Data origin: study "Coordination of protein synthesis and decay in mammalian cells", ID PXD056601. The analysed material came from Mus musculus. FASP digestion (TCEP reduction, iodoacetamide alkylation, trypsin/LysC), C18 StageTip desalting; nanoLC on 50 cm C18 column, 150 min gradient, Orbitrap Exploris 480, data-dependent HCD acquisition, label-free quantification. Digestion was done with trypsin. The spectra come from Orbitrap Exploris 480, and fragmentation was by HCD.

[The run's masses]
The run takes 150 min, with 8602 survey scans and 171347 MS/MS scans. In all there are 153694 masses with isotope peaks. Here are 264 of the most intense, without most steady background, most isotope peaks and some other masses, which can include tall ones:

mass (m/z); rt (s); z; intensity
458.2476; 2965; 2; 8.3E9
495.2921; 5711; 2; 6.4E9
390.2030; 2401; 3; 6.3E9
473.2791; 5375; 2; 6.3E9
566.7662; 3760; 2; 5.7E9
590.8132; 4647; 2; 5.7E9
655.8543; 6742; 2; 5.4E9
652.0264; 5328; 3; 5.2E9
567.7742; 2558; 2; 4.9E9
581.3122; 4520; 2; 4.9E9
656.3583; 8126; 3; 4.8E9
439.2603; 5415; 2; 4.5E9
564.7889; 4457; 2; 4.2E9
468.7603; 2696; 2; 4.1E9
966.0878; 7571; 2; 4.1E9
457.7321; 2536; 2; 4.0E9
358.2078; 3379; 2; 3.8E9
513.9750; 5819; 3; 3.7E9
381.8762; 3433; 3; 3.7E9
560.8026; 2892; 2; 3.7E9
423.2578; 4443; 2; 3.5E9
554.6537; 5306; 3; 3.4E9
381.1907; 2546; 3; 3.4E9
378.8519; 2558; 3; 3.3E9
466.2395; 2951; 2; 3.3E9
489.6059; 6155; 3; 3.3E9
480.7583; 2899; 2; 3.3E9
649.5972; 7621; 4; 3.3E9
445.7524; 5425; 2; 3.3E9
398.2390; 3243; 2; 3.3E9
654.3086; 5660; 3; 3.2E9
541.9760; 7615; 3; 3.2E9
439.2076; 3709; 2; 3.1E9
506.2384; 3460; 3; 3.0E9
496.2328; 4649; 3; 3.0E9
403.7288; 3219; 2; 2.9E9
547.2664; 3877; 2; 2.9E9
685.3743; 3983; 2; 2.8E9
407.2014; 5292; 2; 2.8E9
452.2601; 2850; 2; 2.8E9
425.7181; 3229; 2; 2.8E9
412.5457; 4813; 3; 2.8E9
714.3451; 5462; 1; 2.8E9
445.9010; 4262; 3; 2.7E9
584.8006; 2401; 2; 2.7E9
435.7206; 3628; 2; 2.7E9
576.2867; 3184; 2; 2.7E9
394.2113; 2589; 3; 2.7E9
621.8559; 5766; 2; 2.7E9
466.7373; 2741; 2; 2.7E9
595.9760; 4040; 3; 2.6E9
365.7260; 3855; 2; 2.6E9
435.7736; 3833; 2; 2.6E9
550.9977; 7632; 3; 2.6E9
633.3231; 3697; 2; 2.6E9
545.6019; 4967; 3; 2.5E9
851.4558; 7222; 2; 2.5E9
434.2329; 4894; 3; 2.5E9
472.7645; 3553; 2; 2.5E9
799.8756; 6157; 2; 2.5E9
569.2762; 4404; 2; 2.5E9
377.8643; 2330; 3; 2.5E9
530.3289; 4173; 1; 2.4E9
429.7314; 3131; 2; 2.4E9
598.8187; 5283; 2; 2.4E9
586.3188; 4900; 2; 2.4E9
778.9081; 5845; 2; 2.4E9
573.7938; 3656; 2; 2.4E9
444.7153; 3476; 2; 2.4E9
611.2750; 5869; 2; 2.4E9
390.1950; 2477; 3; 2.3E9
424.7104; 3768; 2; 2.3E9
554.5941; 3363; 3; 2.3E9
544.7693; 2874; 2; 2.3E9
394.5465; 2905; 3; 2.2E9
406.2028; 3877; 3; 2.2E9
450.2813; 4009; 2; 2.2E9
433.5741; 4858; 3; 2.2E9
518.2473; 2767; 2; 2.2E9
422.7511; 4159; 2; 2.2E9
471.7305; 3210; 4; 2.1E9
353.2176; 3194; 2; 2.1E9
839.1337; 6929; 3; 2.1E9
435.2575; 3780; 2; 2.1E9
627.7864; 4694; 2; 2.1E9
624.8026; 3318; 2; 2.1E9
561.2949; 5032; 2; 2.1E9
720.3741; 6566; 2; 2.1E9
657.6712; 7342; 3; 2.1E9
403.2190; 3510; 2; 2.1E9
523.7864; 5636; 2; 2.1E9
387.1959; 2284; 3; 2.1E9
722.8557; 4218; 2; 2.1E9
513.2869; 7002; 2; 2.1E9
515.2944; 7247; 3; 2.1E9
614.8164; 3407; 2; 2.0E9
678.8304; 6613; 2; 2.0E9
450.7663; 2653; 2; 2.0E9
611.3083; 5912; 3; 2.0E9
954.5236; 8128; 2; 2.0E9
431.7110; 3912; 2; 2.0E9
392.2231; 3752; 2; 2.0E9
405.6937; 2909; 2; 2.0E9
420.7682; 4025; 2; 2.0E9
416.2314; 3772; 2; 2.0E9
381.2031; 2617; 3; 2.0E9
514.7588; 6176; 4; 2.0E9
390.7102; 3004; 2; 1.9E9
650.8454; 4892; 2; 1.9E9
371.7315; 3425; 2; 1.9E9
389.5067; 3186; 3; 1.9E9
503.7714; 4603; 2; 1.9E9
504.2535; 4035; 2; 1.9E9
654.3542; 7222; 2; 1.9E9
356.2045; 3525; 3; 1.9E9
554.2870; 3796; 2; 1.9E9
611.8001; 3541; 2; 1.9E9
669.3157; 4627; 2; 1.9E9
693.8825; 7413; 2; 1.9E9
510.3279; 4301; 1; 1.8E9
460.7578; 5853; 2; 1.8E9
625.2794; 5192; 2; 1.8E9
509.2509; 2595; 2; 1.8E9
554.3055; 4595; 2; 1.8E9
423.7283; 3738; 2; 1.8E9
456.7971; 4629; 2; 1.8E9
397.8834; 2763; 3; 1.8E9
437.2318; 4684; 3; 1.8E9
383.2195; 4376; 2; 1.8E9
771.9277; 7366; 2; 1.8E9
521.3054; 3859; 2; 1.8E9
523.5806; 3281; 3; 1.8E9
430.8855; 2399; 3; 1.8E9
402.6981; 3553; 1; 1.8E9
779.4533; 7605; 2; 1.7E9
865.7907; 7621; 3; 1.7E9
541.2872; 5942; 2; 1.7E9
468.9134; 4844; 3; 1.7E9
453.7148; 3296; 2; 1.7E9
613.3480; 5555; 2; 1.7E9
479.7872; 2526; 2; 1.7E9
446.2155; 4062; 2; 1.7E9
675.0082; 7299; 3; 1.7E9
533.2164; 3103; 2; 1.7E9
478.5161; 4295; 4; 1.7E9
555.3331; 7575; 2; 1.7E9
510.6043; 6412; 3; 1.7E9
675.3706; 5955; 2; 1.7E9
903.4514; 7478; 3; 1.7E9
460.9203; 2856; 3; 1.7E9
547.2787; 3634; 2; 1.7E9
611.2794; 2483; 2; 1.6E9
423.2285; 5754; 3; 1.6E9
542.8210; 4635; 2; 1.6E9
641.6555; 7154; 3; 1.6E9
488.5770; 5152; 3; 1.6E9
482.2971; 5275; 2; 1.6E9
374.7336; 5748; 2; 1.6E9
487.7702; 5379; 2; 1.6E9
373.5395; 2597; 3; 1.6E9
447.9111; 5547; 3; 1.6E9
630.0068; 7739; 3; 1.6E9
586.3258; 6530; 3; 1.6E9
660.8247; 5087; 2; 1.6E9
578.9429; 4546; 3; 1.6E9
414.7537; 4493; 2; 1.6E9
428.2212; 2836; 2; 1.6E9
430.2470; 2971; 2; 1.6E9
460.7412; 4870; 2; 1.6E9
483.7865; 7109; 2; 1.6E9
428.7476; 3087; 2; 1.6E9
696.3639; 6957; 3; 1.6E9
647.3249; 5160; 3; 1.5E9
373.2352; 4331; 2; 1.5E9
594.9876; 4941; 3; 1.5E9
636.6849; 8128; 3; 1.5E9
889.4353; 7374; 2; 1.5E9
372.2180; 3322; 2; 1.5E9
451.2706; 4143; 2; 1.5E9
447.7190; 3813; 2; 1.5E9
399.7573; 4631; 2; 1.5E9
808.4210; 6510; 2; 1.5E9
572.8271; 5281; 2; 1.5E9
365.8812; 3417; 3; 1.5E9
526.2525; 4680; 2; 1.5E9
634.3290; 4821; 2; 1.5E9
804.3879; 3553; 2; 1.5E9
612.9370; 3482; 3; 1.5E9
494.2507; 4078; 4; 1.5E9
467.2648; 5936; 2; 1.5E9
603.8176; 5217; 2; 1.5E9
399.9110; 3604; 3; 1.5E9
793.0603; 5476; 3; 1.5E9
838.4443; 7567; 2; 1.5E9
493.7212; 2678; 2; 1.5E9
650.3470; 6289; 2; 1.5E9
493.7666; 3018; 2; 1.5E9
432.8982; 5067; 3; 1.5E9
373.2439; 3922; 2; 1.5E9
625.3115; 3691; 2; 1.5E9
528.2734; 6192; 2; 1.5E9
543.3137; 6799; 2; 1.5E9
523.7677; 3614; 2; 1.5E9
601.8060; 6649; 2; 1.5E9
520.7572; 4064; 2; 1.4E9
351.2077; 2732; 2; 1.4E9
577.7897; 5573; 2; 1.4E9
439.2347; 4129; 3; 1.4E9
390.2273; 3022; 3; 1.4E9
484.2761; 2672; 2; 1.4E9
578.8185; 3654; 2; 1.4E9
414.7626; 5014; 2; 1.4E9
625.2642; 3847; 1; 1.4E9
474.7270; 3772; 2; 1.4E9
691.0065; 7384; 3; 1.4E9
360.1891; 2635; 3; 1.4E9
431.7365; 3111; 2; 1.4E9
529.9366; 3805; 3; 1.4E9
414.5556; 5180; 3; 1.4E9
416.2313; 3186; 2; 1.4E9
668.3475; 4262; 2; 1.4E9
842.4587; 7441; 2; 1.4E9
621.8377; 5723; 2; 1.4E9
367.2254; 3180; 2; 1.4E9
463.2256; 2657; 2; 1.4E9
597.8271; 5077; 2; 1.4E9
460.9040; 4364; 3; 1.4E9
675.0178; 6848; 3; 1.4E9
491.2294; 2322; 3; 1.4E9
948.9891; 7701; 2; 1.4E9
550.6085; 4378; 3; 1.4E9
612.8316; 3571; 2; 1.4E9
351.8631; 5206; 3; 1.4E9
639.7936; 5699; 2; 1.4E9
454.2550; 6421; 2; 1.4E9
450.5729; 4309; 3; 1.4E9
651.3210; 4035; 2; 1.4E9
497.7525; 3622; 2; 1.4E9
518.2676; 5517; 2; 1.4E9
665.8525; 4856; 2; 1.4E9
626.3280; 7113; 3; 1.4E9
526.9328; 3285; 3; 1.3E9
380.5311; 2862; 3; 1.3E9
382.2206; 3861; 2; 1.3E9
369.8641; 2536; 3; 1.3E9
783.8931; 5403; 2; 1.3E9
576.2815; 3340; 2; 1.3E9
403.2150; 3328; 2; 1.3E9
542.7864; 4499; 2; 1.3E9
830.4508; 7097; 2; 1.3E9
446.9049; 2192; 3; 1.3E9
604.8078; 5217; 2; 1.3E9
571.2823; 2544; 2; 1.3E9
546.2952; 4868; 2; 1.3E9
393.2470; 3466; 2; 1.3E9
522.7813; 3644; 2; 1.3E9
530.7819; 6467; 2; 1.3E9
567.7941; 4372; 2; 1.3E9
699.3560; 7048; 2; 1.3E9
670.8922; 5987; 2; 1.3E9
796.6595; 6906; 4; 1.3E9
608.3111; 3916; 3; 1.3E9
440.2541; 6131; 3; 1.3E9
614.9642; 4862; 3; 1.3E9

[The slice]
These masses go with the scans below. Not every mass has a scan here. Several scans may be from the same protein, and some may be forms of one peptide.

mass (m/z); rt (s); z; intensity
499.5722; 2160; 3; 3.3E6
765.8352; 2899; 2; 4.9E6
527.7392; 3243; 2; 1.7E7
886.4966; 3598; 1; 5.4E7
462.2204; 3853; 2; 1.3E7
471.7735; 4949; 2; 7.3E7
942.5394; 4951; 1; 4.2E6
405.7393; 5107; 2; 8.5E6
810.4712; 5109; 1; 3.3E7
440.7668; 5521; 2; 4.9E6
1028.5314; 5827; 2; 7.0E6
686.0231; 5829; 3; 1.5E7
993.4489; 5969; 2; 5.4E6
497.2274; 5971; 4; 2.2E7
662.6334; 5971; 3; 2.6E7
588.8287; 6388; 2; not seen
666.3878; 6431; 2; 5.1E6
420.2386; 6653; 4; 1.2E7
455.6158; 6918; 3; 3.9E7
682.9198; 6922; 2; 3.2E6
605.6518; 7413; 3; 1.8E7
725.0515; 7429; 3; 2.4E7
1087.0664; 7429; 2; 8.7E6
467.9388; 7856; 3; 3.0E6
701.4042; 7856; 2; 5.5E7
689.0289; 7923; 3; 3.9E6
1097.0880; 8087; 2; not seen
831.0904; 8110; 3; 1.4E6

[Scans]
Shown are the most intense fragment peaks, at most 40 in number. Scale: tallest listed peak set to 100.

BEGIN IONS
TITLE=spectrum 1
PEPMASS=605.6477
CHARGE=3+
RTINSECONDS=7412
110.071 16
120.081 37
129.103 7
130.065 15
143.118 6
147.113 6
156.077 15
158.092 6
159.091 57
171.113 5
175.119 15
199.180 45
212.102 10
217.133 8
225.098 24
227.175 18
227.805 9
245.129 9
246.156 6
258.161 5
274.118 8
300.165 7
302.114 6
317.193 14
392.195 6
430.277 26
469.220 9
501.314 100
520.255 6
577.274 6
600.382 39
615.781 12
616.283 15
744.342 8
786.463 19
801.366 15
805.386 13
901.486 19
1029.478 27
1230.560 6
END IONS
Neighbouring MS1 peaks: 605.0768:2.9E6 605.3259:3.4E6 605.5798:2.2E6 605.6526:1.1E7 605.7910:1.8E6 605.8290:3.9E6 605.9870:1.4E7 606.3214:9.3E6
Annotated peaks: 110.071 immonium H, 120.081 immonium F, 143.118 GL-CO internal, 158.092 y1-NH3, 159.091 immonium W, 171.113 GL internal, 175.119 y1, 217.133 PF-CO internal, 225.098 b2, 245.129 PF internal, 246.156 y2, 274.118 DW-CO internal, 300.165 y3-NH3, 302.114 DW internal, 317.193 y3, 392.195 PFF internal, 430.277 y4, 469.220 b4, 501.314 y5, 520.255 PFFQ internal, 577.274 PFFQG internal, 600.382 y6, 616.283 b5, 744.342 b6, 786.463 y7, 801.366 b7, 901.486 y8, 1029.478 b9
Peptide: SHPFFQGLDWVALAAR (confidence 99%)

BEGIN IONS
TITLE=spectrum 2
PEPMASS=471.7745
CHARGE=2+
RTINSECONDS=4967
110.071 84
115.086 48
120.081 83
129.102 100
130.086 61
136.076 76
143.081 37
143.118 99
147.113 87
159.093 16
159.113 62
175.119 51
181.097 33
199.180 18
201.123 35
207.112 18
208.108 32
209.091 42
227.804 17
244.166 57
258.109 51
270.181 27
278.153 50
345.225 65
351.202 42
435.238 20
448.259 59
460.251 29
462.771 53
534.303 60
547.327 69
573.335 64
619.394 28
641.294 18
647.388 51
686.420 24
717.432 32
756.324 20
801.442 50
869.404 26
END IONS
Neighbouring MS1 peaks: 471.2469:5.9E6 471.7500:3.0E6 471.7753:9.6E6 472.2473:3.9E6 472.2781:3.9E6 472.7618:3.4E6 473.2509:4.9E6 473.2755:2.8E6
Annotated peaks: 129.102 y1-H2O, 130.086 y1-NH3, 147.113 y1, 208.108 b2-H2O, 209.091 b2-NH3, 270.181 GIV internal, 278.153 y2, 448.259 y4, 462.771 precursor-H2O^2, 534.303 b6-H2O, 547.327 y5, 647.388 b7-H2O, 717.432 y7
Peptide: QPGIVGLMK (confidence 99%)

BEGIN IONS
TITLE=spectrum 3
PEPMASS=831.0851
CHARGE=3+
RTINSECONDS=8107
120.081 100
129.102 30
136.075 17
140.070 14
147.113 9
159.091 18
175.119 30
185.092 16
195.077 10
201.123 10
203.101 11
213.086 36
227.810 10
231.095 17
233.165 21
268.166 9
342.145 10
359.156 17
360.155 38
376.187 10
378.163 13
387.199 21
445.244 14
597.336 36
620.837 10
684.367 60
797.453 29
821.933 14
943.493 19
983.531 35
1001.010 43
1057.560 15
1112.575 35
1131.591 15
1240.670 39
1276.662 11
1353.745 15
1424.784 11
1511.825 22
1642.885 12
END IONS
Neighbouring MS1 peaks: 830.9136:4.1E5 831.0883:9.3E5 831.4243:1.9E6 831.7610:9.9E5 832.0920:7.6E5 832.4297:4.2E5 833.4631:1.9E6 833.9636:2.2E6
Annotated peaks: 120.081 immonium F, 159.091 immonium W, 175.119 y1, 185.092 SP internal, 201.123 LS internal, 203.101 a2, 213.086 b2-H2O, 231.095 b2, 359.156 DSGV internal, 360.155 b3-H2O, 376.187 FID internal, 378.163 b3, 387.199 y3, 597.336 y5, 620.837 y10^2, 684.367 y6, 797.453 y7, 821.933 y14^2, 943.493 y17^2, 983.531 y8, 1001.010 y18^2, 1057.560 y19^2, 1112.575 y9, 1240.670 y10, 1353.745 y11, 1424.784 y12, 1511.825 y13
Peptide: ETFIDSGVMSAIKEWLSPLPDR (confidence 99%)

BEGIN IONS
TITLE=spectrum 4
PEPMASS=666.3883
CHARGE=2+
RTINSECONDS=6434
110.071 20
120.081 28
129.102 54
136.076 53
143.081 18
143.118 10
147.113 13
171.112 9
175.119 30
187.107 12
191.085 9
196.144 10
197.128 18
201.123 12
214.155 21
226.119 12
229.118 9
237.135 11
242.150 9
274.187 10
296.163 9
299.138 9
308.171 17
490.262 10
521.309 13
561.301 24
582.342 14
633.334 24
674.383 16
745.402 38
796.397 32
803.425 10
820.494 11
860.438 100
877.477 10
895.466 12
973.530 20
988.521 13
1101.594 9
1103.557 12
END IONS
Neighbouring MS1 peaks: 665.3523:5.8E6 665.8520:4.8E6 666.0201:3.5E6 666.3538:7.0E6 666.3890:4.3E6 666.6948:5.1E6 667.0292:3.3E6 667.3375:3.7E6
Annotated peaks: 120.081 immonium F, 129.102 y1-H2O, 147.113 y1, 214.155 a2, 242.150 b2, 296.163 b3-NH3, 521.309 y4, 820.494 y7
Peptide: QLAAQSLVFNLK (confidence 90%)

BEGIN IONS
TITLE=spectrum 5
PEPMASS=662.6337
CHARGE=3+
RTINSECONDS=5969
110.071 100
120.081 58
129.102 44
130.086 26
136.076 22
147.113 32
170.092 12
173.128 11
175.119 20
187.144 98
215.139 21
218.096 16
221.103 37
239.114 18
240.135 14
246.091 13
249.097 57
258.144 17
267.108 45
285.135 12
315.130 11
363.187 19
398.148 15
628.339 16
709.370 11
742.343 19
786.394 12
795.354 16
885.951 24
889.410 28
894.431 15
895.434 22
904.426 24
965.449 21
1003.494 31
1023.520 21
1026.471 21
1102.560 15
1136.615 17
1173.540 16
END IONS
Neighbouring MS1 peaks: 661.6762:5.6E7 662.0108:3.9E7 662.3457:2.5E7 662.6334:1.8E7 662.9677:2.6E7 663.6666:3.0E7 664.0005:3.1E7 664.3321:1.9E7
Annotated peaks: 110.071 immonium H, 120.081 immonium F, 129.102 y1-H2O, 130.086 y1-NH3, 147.113 y1, 239.114 a2, 249.097 b2-H2O, 258.144 y2-H2O, 267.108 b2, 285.135 FH internal, 363.187 y3, 398.148 b3, 742.343 y6, 889.410 y7, 1026.471 y8, 1173.540 y9
Peptide: EHMTTNVFHFTFMSEK (confidence 99%)

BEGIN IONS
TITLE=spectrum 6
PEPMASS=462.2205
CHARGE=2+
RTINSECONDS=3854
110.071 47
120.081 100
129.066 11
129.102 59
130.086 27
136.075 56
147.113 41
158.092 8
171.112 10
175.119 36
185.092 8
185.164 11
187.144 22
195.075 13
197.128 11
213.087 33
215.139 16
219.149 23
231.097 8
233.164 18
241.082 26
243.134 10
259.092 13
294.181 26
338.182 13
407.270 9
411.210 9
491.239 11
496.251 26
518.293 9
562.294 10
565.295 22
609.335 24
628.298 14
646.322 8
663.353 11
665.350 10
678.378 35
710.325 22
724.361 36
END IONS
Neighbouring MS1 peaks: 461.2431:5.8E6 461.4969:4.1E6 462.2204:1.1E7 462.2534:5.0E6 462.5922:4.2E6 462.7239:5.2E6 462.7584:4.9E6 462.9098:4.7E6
Annotated peaks: 120.081 immonium F, 129.102 y1-H2O, 130.086 y1-NH3, 147.113 y1, 231.097 a2, 241.082 b2-H2O, 259.092 b2, 294.181 y2, 518.293 y4-H2O, 665.350 y5
Peptide: EEEELFK (confidence 99%)

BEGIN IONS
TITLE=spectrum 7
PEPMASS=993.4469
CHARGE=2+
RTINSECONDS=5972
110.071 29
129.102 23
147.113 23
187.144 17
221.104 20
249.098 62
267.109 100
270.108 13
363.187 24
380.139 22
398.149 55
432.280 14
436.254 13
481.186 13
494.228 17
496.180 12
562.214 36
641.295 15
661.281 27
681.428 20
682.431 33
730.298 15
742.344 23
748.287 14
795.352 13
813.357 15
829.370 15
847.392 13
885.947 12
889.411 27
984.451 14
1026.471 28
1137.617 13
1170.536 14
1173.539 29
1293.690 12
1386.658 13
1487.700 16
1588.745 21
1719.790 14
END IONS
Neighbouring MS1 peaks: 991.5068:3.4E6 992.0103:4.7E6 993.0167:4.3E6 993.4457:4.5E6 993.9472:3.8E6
The same neutral mass as scan 5, at another charge and at about the same time. Recurring here: scan 5's b2, b3, y1, y3, y6, y7, y8 and y9.
Annotated peaks: 110.071 immonium H, 129.102 y1-H2O, 147.113 y1, 249.098 b2-H2O, 267.109 b2, 363.187 y3, 380.139 b3-H2O, 398.149 b3, 481.186 b4-H2O, 494.228 y4, 641.295 y5, 742.344 y6, 795.352 b7-H2O, 813.357 b7, 889.411 y7, 984.451 precursor-H2O^2, 1026.471 y8, 1173.539 y9, 1386.658 y11, 1487.700 y12, 1588.745 y13, 1719.790 y14
Peptide: EHMTTNVFHFTFMSEK (confidence 99%)

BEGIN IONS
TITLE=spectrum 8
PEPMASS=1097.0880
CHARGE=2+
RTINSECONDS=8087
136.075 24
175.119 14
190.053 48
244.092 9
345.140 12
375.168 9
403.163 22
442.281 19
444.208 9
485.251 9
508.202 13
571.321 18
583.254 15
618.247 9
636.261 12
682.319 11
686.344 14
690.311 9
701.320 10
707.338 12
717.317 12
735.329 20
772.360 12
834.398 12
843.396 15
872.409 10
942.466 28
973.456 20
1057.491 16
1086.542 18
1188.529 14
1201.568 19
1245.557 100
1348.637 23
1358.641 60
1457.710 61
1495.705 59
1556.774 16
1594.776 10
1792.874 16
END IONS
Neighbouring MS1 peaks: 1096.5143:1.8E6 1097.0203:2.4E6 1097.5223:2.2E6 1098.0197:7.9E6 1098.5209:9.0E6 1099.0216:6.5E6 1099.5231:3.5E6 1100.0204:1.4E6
Annotated peaks: 136.075 immonium Y, 175.119 y1, 690.311 b6
Peptide: LNNFNSYLAILSALDSAPIR as its M+1 isotope (confidence 30%) / YIMSYVSRVSGGGPKVQHVK as its M+1 isotope (confidence 5%) / another sequence or form (confidence 65%)
More than one peptide fits the precursor and some of the fragments.

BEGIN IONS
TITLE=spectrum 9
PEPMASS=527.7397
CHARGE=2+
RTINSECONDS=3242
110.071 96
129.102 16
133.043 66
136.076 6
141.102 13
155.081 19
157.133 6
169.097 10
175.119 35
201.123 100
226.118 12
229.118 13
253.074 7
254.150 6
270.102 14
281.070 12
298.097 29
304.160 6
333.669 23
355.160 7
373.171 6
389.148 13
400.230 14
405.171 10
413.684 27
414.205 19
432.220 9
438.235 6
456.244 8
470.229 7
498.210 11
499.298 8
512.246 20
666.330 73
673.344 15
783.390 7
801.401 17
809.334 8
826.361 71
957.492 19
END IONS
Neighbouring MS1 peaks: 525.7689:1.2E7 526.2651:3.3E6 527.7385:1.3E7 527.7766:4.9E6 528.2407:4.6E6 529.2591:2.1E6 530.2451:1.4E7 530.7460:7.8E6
Annotated peaks: 110.071 immonium H, 133.043 immonium C(cam), 175.119 y1, 201.123 a2, 226.118 PQ internal, 229.118 b2, 270.102 C(cam)H-CO internal, 298.097 C(cam)H internal, 304.160 y2, 333.669 y5^2, 355.160 PQE internal, 389.148 b3, 405.171 y6-NH3^2, 413.684 y6^2, 414.205 y3-H2O, 432.220 y3, 470.229 y7^2, 512.246 y4-NH3, 666.330 y5, 809.334 y6-NH3, 826.361 y6
Peptide: DIC(cam)HPQER (confidence 99%)

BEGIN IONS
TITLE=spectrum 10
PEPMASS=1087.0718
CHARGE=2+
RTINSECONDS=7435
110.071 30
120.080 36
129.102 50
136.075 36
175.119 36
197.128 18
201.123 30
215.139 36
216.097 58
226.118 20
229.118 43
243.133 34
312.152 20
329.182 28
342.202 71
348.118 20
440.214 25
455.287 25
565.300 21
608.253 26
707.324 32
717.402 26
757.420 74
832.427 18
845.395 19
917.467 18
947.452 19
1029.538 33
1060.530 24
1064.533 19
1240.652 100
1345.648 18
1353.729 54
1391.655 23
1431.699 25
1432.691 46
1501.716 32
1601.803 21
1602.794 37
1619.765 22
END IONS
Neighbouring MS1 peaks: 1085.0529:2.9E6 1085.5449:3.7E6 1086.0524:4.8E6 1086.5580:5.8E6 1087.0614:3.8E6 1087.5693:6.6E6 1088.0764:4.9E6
Annotated peaks: 129.102 y1-H2O, 136.075 immonium Y, 342.202 IEV internal, 348.118 b3-H2O, 455.287 IEVL internal, 608.253 b5, 707.324 b6, 757.420 y6, 1240.652 y11, 1353.729 y12
Peptide: DSYIEVLLPLGTDPELRDK (confidence 90%)

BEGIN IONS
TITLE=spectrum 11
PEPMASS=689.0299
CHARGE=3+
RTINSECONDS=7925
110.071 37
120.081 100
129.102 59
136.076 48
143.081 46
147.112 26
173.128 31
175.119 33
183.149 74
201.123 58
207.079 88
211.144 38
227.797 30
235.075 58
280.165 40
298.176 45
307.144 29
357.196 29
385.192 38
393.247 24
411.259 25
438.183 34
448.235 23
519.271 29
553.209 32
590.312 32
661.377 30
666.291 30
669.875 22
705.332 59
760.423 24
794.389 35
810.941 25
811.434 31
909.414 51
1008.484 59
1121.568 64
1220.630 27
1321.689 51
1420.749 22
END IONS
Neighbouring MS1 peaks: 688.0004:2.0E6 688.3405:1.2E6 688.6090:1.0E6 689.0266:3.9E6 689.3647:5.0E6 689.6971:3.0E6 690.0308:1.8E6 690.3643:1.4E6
Annotated peaks: 129.102 y1-H2O, 147.112 y1, 207.079 a2, 235.075 b2, 280.165 SPL-H2O internal, 298.176 SPL internal, 307.144 y2, 411.259 PLSI internal, 438.183 y3, 553.209 y4, 666.291 y5, 794.389 y6, 810.941 y14^2, 909.414 y7, 1008.484 y8, 1121.568 y9, 1220.630 y10, 1321.689 y11, 1420.749 y12
Peptide: M(ox)SPLSIVTVLVDKIDMC(cam)K (confidence 99%)

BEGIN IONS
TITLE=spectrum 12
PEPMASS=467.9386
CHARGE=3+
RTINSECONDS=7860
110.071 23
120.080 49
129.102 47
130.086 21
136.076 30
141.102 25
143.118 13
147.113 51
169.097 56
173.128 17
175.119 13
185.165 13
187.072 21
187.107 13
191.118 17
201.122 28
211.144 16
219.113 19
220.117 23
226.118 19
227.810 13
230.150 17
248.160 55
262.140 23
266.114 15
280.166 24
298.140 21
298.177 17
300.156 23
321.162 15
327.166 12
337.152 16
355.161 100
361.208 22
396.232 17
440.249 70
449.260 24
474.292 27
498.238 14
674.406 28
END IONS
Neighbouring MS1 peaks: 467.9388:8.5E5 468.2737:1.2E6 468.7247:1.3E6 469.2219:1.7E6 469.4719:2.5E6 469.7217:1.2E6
Annotated peaks: 129.102 y1-H2O, 130.086 y1-NH3, 147.113 y1, 262.140 y2, 361.208 y3, 474.292 y4, 498.238 b5-H2O, 674.406 y6
Peptide: MSPLSIVTVLVDK (confidence 90%)

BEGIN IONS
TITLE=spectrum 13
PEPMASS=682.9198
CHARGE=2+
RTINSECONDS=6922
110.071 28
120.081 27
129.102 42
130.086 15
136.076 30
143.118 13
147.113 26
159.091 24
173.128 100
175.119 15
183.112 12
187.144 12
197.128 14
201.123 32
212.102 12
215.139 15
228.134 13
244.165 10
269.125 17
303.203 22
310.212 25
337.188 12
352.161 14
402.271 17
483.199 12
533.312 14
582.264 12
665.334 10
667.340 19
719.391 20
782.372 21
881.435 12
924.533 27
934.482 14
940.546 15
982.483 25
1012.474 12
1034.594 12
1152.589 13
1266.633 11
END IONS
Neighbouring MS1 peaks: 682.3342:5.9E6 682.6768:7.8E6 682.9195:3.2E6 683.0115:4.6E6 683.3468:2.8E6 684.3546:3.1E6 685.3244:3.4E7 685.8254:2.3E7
Annotated peaks: 110.071 immonium H, 129.102 y1-H2O, 130.086 y1-NH3, 147.113 y1, 187.144 a2, 197.128 b2-H2O, 215.139 b2, 310.212 b3-H2O, 924.533 y8
Peptide: LTLLPTVVMHLK (confidence 90%)
Likely also present: SLMVDHVTEVSQWMVGVK (3+, m/z 682.34): 201.123 b2, 303.203 y3, 402.271 y4, 533.312 y5, 719.391 y6, 934.482 y8, 1012.474 b9

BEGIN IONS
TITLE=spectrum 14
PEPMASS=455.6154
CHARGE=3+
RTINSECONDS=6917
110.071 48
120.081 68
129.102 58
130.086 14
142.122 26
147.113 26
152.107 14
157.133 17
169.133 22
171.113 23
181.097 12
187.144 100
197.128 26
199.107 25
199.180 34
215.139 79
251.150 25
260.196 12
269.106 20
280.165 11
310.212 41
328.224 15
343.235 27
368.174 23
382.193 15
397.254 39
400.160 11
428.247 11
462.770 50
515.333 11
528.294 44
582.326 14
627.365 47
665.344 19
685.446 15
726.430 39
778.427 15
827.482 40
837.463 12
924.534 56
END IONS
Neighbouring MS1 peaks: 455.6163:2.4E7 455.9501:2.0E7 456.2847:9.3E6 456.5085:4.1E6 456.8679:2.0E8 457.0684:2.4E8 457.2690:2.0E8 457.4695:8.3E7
The same neutral mass as scan 13, in a different charge state and at about the same time. The peaks in common include that scan's b2, y1 and y8.
Annotated peaks: 110.071 immonium H, 129.102 y1-H2O, 130.086 y1-NH3, 147.113 y1, 171.113 PT-CO internal, 181.097 PT-H2O internal, 187.144 a2, 197.128 b2-H2O, 199.107 PT internal, 215.139 b2, 251.150 HL internal, 260.196 y2, 269.106 MH internal, 310.212 b3-H2O, 328.224 b3, 368.174 VMH internal, 382.193 MHL internal, 397.254 y3, 462.770 y8^2, 528.294 y4, 627.365 y5, 665.344 PTVVMH internal, 726.430 y6, 827.482 y7, 924.534 y8
Peptide: LTLLPTVVMHLK (confidence 99%)

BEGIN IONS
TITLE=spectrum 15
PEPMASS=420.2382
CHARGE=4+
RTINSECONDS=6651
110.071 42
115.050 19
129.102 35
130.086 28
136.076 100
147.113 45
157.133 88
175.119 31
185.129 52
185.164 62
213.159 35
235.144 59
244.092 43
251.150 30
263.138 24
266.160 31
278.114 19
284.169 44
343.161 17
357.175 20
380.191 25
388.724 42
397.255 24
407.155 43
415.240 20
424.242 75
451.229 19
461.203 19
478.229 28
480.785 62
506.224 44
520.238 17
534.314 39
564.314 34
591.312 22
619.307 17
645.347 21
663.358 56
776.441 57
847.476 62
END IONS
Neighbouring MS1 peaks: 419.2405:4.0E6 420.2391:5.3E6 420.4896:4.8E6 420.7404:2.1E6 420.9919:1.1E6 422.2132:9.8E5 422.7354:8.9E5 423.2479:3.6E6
Annotated peaks: 110.071 immonium H, 115.050 GG internal, 129.102 y1-H2O, 130.086 y1-NH3, 136.076 immonium Y, 147.113 y1, 157.133 LA-CO internal, 185.129 LA internal, 185.164 IV-CO internal, 213.159 IV internal, 235.144 a2, 244.092 GGE internal, 251.150 HL internal, 263.138 b2, 266.160 y2-H2O, 278.114 YGG internal, 284.169 y2, 357.175 GGEI internal, 380.191 LEH internal, 388.724 y6^2, 397.255 y3, 407.155 YGGE internal, 415.240 y7-H2O^2, 424.242 y7^2, 451.229 ALEH internal, 478.229 a5, 480.785 y8^2, 506.224 b5, 534.314 y4, 591.312 a6, 619.307 b6, 645.347 y5-H2O, 663.358 y5, 776.441 y6, 847.476 y7
Peptide: VYGGEIVLALEHLHK (confidence 99%)

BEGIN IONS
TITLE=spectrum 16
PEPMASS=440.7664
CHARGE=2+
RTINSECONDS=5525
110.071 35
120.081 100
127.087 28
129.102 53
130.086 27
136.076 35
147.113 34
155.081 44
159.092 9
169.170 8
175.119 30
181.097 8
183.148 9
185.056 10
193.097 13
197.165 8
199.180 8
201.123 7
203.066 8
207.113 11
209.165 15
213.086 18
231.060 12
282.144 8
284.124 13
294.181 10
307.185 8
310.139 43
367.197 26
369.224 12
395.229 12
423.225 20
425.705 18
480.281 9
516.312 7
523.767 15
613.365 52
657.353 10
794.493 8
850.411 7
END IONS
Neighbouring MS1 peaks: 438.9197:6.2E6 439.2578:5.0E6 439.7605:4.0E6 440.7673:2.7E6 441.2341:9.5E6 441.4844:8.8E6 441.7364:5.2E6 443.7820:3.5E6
Annotated peaks: 127.087 a2, 155.081 b2, 175.119 y1, 307.185 y5^2, 516.312 y4, 613.365 y5
Peptide: GPLPLLDR (confidence 98%)

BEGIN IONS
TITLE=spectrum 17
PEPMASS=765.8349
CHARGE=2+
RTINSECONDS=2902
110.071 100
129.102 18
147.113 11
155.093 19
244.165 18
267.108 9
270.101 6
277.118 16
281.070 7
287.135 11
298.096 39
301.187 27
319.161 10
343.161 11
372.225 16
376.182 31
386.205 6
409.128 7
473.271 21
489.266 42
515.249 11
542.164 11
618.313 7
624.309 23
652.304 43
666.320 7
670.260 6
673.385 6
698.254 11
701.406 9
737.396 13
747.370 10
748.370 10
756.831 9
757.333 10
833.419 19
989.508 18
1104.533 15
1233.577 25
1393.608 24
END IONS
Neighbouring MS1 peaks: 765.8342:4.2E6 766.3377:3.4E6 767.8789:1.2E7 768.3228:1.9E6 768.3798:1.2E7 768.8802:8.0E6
Annotated peaks: 110.071 immonium H, 129.102 y1-H2O, 147.113 y1, 244.165 y2, 270.101 a2, 298.096 b2, 301.187 y3, 372.225 y4, 409.128 b3-H2O, 473.271 y5, 542.164 b4, 670.260 a6, 673.385 y7, 698.254 b6, 756.831 precursor-H2O^2, 757.333 precursor-H2O^2+i, 833.419 y8, 989.508 y10, 1104.533 y11, 1233.577 y12, 1393.608 y13
Peptide: HC(cam)EDGVC(cam)TVTAGPK (confidence 99%)

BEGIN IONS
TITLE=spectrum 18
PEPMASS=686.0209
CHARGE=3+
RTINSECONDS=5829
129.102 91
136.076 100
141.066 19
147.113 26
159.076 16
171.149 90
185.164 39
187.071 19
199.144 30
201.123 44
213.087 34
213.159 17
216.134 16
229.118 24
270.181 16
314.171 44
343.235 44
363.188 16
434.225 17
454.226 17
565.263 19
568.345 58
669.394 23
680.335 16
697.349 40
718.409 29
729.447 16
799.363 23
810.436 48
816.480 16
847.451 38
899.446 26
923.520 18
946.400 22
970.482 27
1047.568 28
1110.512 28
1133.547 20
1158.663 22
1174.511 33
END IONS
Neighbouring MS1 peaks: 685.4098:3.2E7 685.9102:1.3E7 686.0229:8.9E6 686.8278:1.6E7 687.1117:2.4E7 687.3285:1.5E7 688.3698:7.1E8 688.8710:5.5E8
Annotated peaks: 129.102 y1-H2O, 136.076 immonium Y, 147.113 y1, 159.076 AD-CO internal, 187.071 AD internal, 201.123 a2, 229.118 b2, 343.235 y3, 454.226 PENI internal, 568.345 y6, 669.394 y7, 697.349 b6, 810.436 b7, 899.446 y9, 923.520 b8, 970.482 y10, 1133.547 y11
Peptide: DLKPENILYADDTPGAPVK (confidence 99%)
Likely also present: VVDLM(ox)AYMASKE (2+, m/z 686.83): 199.144 b2, 314.171 b3, 363.188 y3, 434.225 y4, 565.263 y5, 799.363 y7, 946.400 y8, 1174.511 y10

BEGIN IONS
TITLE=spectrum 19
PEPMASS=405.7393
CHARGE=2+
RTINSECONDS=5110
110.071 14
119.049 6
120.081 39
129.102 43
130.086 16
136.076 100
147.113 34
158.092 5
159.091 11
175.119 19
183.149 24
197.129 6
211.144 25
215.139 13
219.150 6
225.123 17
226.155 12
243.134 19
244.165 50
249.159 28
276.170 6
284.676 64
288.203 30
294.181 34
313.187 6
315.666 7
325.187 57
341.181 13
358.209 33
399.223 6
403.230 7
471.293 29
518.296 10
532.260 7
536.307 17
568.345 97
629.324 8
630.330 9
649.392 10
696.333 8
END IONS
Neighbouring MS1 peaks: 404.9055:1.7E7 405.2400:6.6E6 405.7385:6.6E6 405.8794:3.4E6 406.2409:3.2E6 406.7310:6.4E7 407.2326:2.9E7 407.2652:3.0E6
Annotated peaks: 129.102 y1-H2O, 130.086 y1-NH3, 147.113 y1, 215.139 a2, 225.123 b2-H2O, 243.134 b2, 284.676 y5^2, 294.181 PVP internal, 325.187 VPQ internal, 471.293 y4, 518.296 b5-H2O, 536.307 b5, 568.345 y5
Peptide: ELPVPQK (confidence 90%)

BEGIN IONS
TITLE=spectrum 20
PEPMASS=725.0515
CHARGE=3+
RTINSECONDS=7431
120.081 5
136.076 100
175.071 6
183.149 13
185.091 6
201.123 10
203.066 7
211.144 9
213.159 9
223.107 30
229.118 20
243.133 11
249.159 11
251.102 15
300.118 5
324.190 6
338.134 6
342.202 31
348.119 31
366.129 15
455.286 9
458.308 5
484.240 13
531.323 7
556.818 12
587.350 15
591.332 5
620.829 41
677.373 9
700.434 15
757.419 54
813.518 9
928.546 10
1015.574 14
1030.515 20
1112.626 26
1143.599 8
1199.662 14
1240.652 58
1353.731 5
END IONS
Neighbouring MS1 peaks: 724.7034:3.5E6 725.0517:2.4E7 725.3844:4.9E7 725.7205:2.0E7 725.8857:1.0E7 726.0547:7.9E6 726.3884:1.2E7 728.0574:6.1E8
Same neutral mass as scan 10, in a different charge state and at about the same time. Shared peaks include scan 10's y6, y11 and y12.
Annotated peaks: 136.076 immonium Y, 175.071 a2, 183.149 LP-CO internal, 201.123 EV-CO internal, 203.066 b2, 211.144 LP internal, 213.159 VL internal, 223.107 SY-CO internal, 229.118 EV internal, 243.133 IE internal, 251.102 SY internal, 324.190 IEV-H2O internal, 338.134 a3, 342.202 IEV internal, 348.119 b3-H2O, 366.129 b3, 455.286 IEVL internal, 484.240 PLGTD internal, 531.323 y4, 620.829 y11^2, 677.373 y12^2, 757.419 y6, 1030.515 y9, 1143.599 y10, 1240.652 y11, 1353.731 y12
Peptide: DSYIEVLLPLGTDPELRDK (confidence 90%)

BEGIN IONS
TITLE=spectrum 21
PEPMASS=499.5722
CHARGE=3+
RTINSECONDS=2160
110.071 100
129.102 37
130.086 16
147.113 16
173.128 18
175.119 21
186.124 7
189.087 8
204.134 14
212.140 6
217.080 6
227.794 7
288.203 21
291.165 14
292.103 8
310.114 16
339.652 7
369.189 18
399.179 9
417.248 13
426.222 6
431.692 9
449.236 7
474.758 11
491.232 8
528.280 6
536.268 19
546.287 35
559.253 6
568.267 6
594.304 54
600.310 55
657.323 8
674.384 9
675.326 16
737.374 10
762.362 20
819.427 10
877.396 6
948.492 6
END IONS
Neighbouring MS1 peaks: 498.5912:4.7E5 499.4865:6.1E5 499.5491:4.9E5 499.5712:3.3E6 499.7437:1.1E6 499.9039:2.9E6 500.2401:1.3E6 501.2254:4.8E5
Annotated peaks: 110.071 immonium H, 129.102 y1-H2O, 130.086 y1-NH3, 147.113 y1, 186.124 y2-H2O, 204.134 y2, 291.165 y3, 292.103 b3-H2O, 310.114 b3, 339.652 b6^2, 369.189 PRD internal, 431.692 b8^2, 449.236 y5, 536.268 y6, 559.253 b11-H2O^2, 568.267 b11^2, 594.304 y12^2, 819.427 y9
Peptide: DGHPRDPSVSSASGK (confidence 99%)
Likely also present: KM(ox)KDTDSEEEIR (3+, m/z 499.57): 175.119 y1, 288.203 y2, 417.248 y3, 546.287 y4, 675.326 y5, 762.362 y6

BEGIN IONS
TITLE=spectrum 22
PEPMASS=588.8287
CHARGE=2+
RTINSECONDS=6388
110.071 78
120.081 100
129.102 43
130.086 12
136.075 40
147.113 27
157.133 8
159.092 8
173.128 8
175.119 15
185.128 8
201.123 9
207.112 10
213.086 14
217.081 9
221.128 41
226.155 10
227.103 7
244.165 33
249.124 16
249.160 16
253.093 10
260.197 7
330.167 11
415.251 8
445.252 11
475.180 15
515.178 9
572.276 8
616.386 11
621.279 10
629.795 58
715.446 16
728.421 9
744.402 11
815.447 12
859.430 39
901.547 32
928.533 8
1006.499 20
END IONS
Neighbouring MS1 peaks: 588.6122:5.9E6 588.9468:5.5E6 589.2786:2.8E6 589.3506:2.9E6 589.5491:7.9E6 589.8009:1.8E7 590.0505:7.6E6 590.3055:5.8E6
Annotated peaks: 120.081 immonium F, 129.102 y1-H2O, 130.086 y1-NH3, 147.113 y1, 221.128 a2, 249.124 b2, 260.197 y2, 728.421 y6, 815.447 y7, 928.533 y8
Peptide: TFISPEELIK (confidence 99%)

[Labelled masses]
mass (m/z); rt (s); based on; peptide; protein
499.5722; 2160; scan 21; DGHPRDPSVSSASGK; Rapgef1
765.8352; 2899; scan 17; HC(cam)EDGVC(cam)TVTAGPK; Nfkb1
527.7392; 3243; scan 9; DIC(cam)HPQER; Acot9 (or a close relative)
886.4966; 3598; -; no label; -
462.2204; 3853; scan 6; EEEELFK; Acot9
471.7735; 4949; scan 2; QPGIVGLMK; Thyn1
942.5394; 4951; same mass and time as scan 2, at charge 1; QPGIVGLMK; Thyn1
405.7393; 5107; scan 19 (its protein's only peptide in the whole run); ELPVPQK; Fam227b (rests on one peptide)
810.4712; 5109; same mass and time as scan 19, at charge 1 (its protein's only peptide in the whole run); ELPVPQK; Fam227b (rests on one peptide)
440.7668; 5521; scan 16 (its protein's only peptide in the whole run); GPLPLLDR; Plekhh3 (rests on one peptide)
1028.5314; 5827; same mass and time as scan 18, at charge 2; DLKPENILYADDTPGAPVK; Rps6ka4
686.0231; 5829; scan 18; DLKPENILYADDTPGAPVK; Rps6ka4
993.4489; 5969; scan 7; EHMTTNVFHFTFMSEK; Acot9 (or a close relative)
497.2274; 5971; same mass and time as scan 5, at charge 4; EHMTTNVFHFTFMSEK; Acot9 (or a close relative)
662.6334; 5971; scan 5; EHMTTNVFHFTFMSEK; Acot9 (or a close relative)
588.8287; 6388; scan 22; TFISPEELIK; Rapgef1
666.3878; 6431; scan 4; QLAAQSLVFNLK; Ube2j2
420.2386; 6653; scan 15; VYGGEIVLALEHLHK; Rps6ka4
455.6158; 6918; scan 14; LTLLPTVVMHLK; Iws1
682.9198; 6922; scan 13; LTLLPTVVMHLK; Iws1
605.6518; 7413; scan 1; SHPFFQGLDWVALAAR; Rps6ka4
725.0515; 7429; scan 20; DSYIEVLLPLGTDPELRDK; Acot9 (or a close relative)
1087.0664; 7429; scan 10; DSYIEVLLPLGTDPELRDK; Acot9 (or a close relative)
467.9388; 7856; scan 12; MSPLSIVTVLVDK; Acot9
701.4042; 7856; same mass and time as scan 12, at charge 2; MSPLSIVTVLVDK; Acot9
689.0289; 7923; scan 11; M(ox)SPLSIVTVLVDKIDMC(cam)K; Acot9
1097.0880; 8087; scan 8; LNNFNSYLAILSALDSAPIR as its M+1 isotope (only a guess); Rapgef1, if the peptide is right
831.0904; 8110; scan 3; ETFIDSGVMSAIKEWLSPLPDR; Iws1

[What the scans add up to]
- Scans 1, 15 and 18: 3 peptides of Ribosomal protein S6 kinase alpha-4 (Rps6ka4, Q9Z2B9). These scans cover residues 140-154, 297-312 and 530-548 of its 773 residues.
- Scans 3, 13 and 14: 2 peptides of Protein IWS1 homolog (Iws1, Q8C1D8). These scans cover residues 535-546 and 552-573 of its 766 residues.
- Scans 5, 6, 7, 9, 10, 11, 12 and 20: 6 peptides of Acyl-coenzyme A thioesterase 9, mitochondrial (Acot9, Q9R0X4). These scans cover residues 84-102, 138-155, 225-231, 297-304 and 384-399 of its 439 residues. 3 of the peptides could also come from a close relative.
- Scans 21 and 22: 2 peptides of CRK SH3-binding GNRP (Rapgef1, Q3UHC1). These scans cover residues 773-787 and 872-881 of its 1224 residues. Scan 8 may belong here too.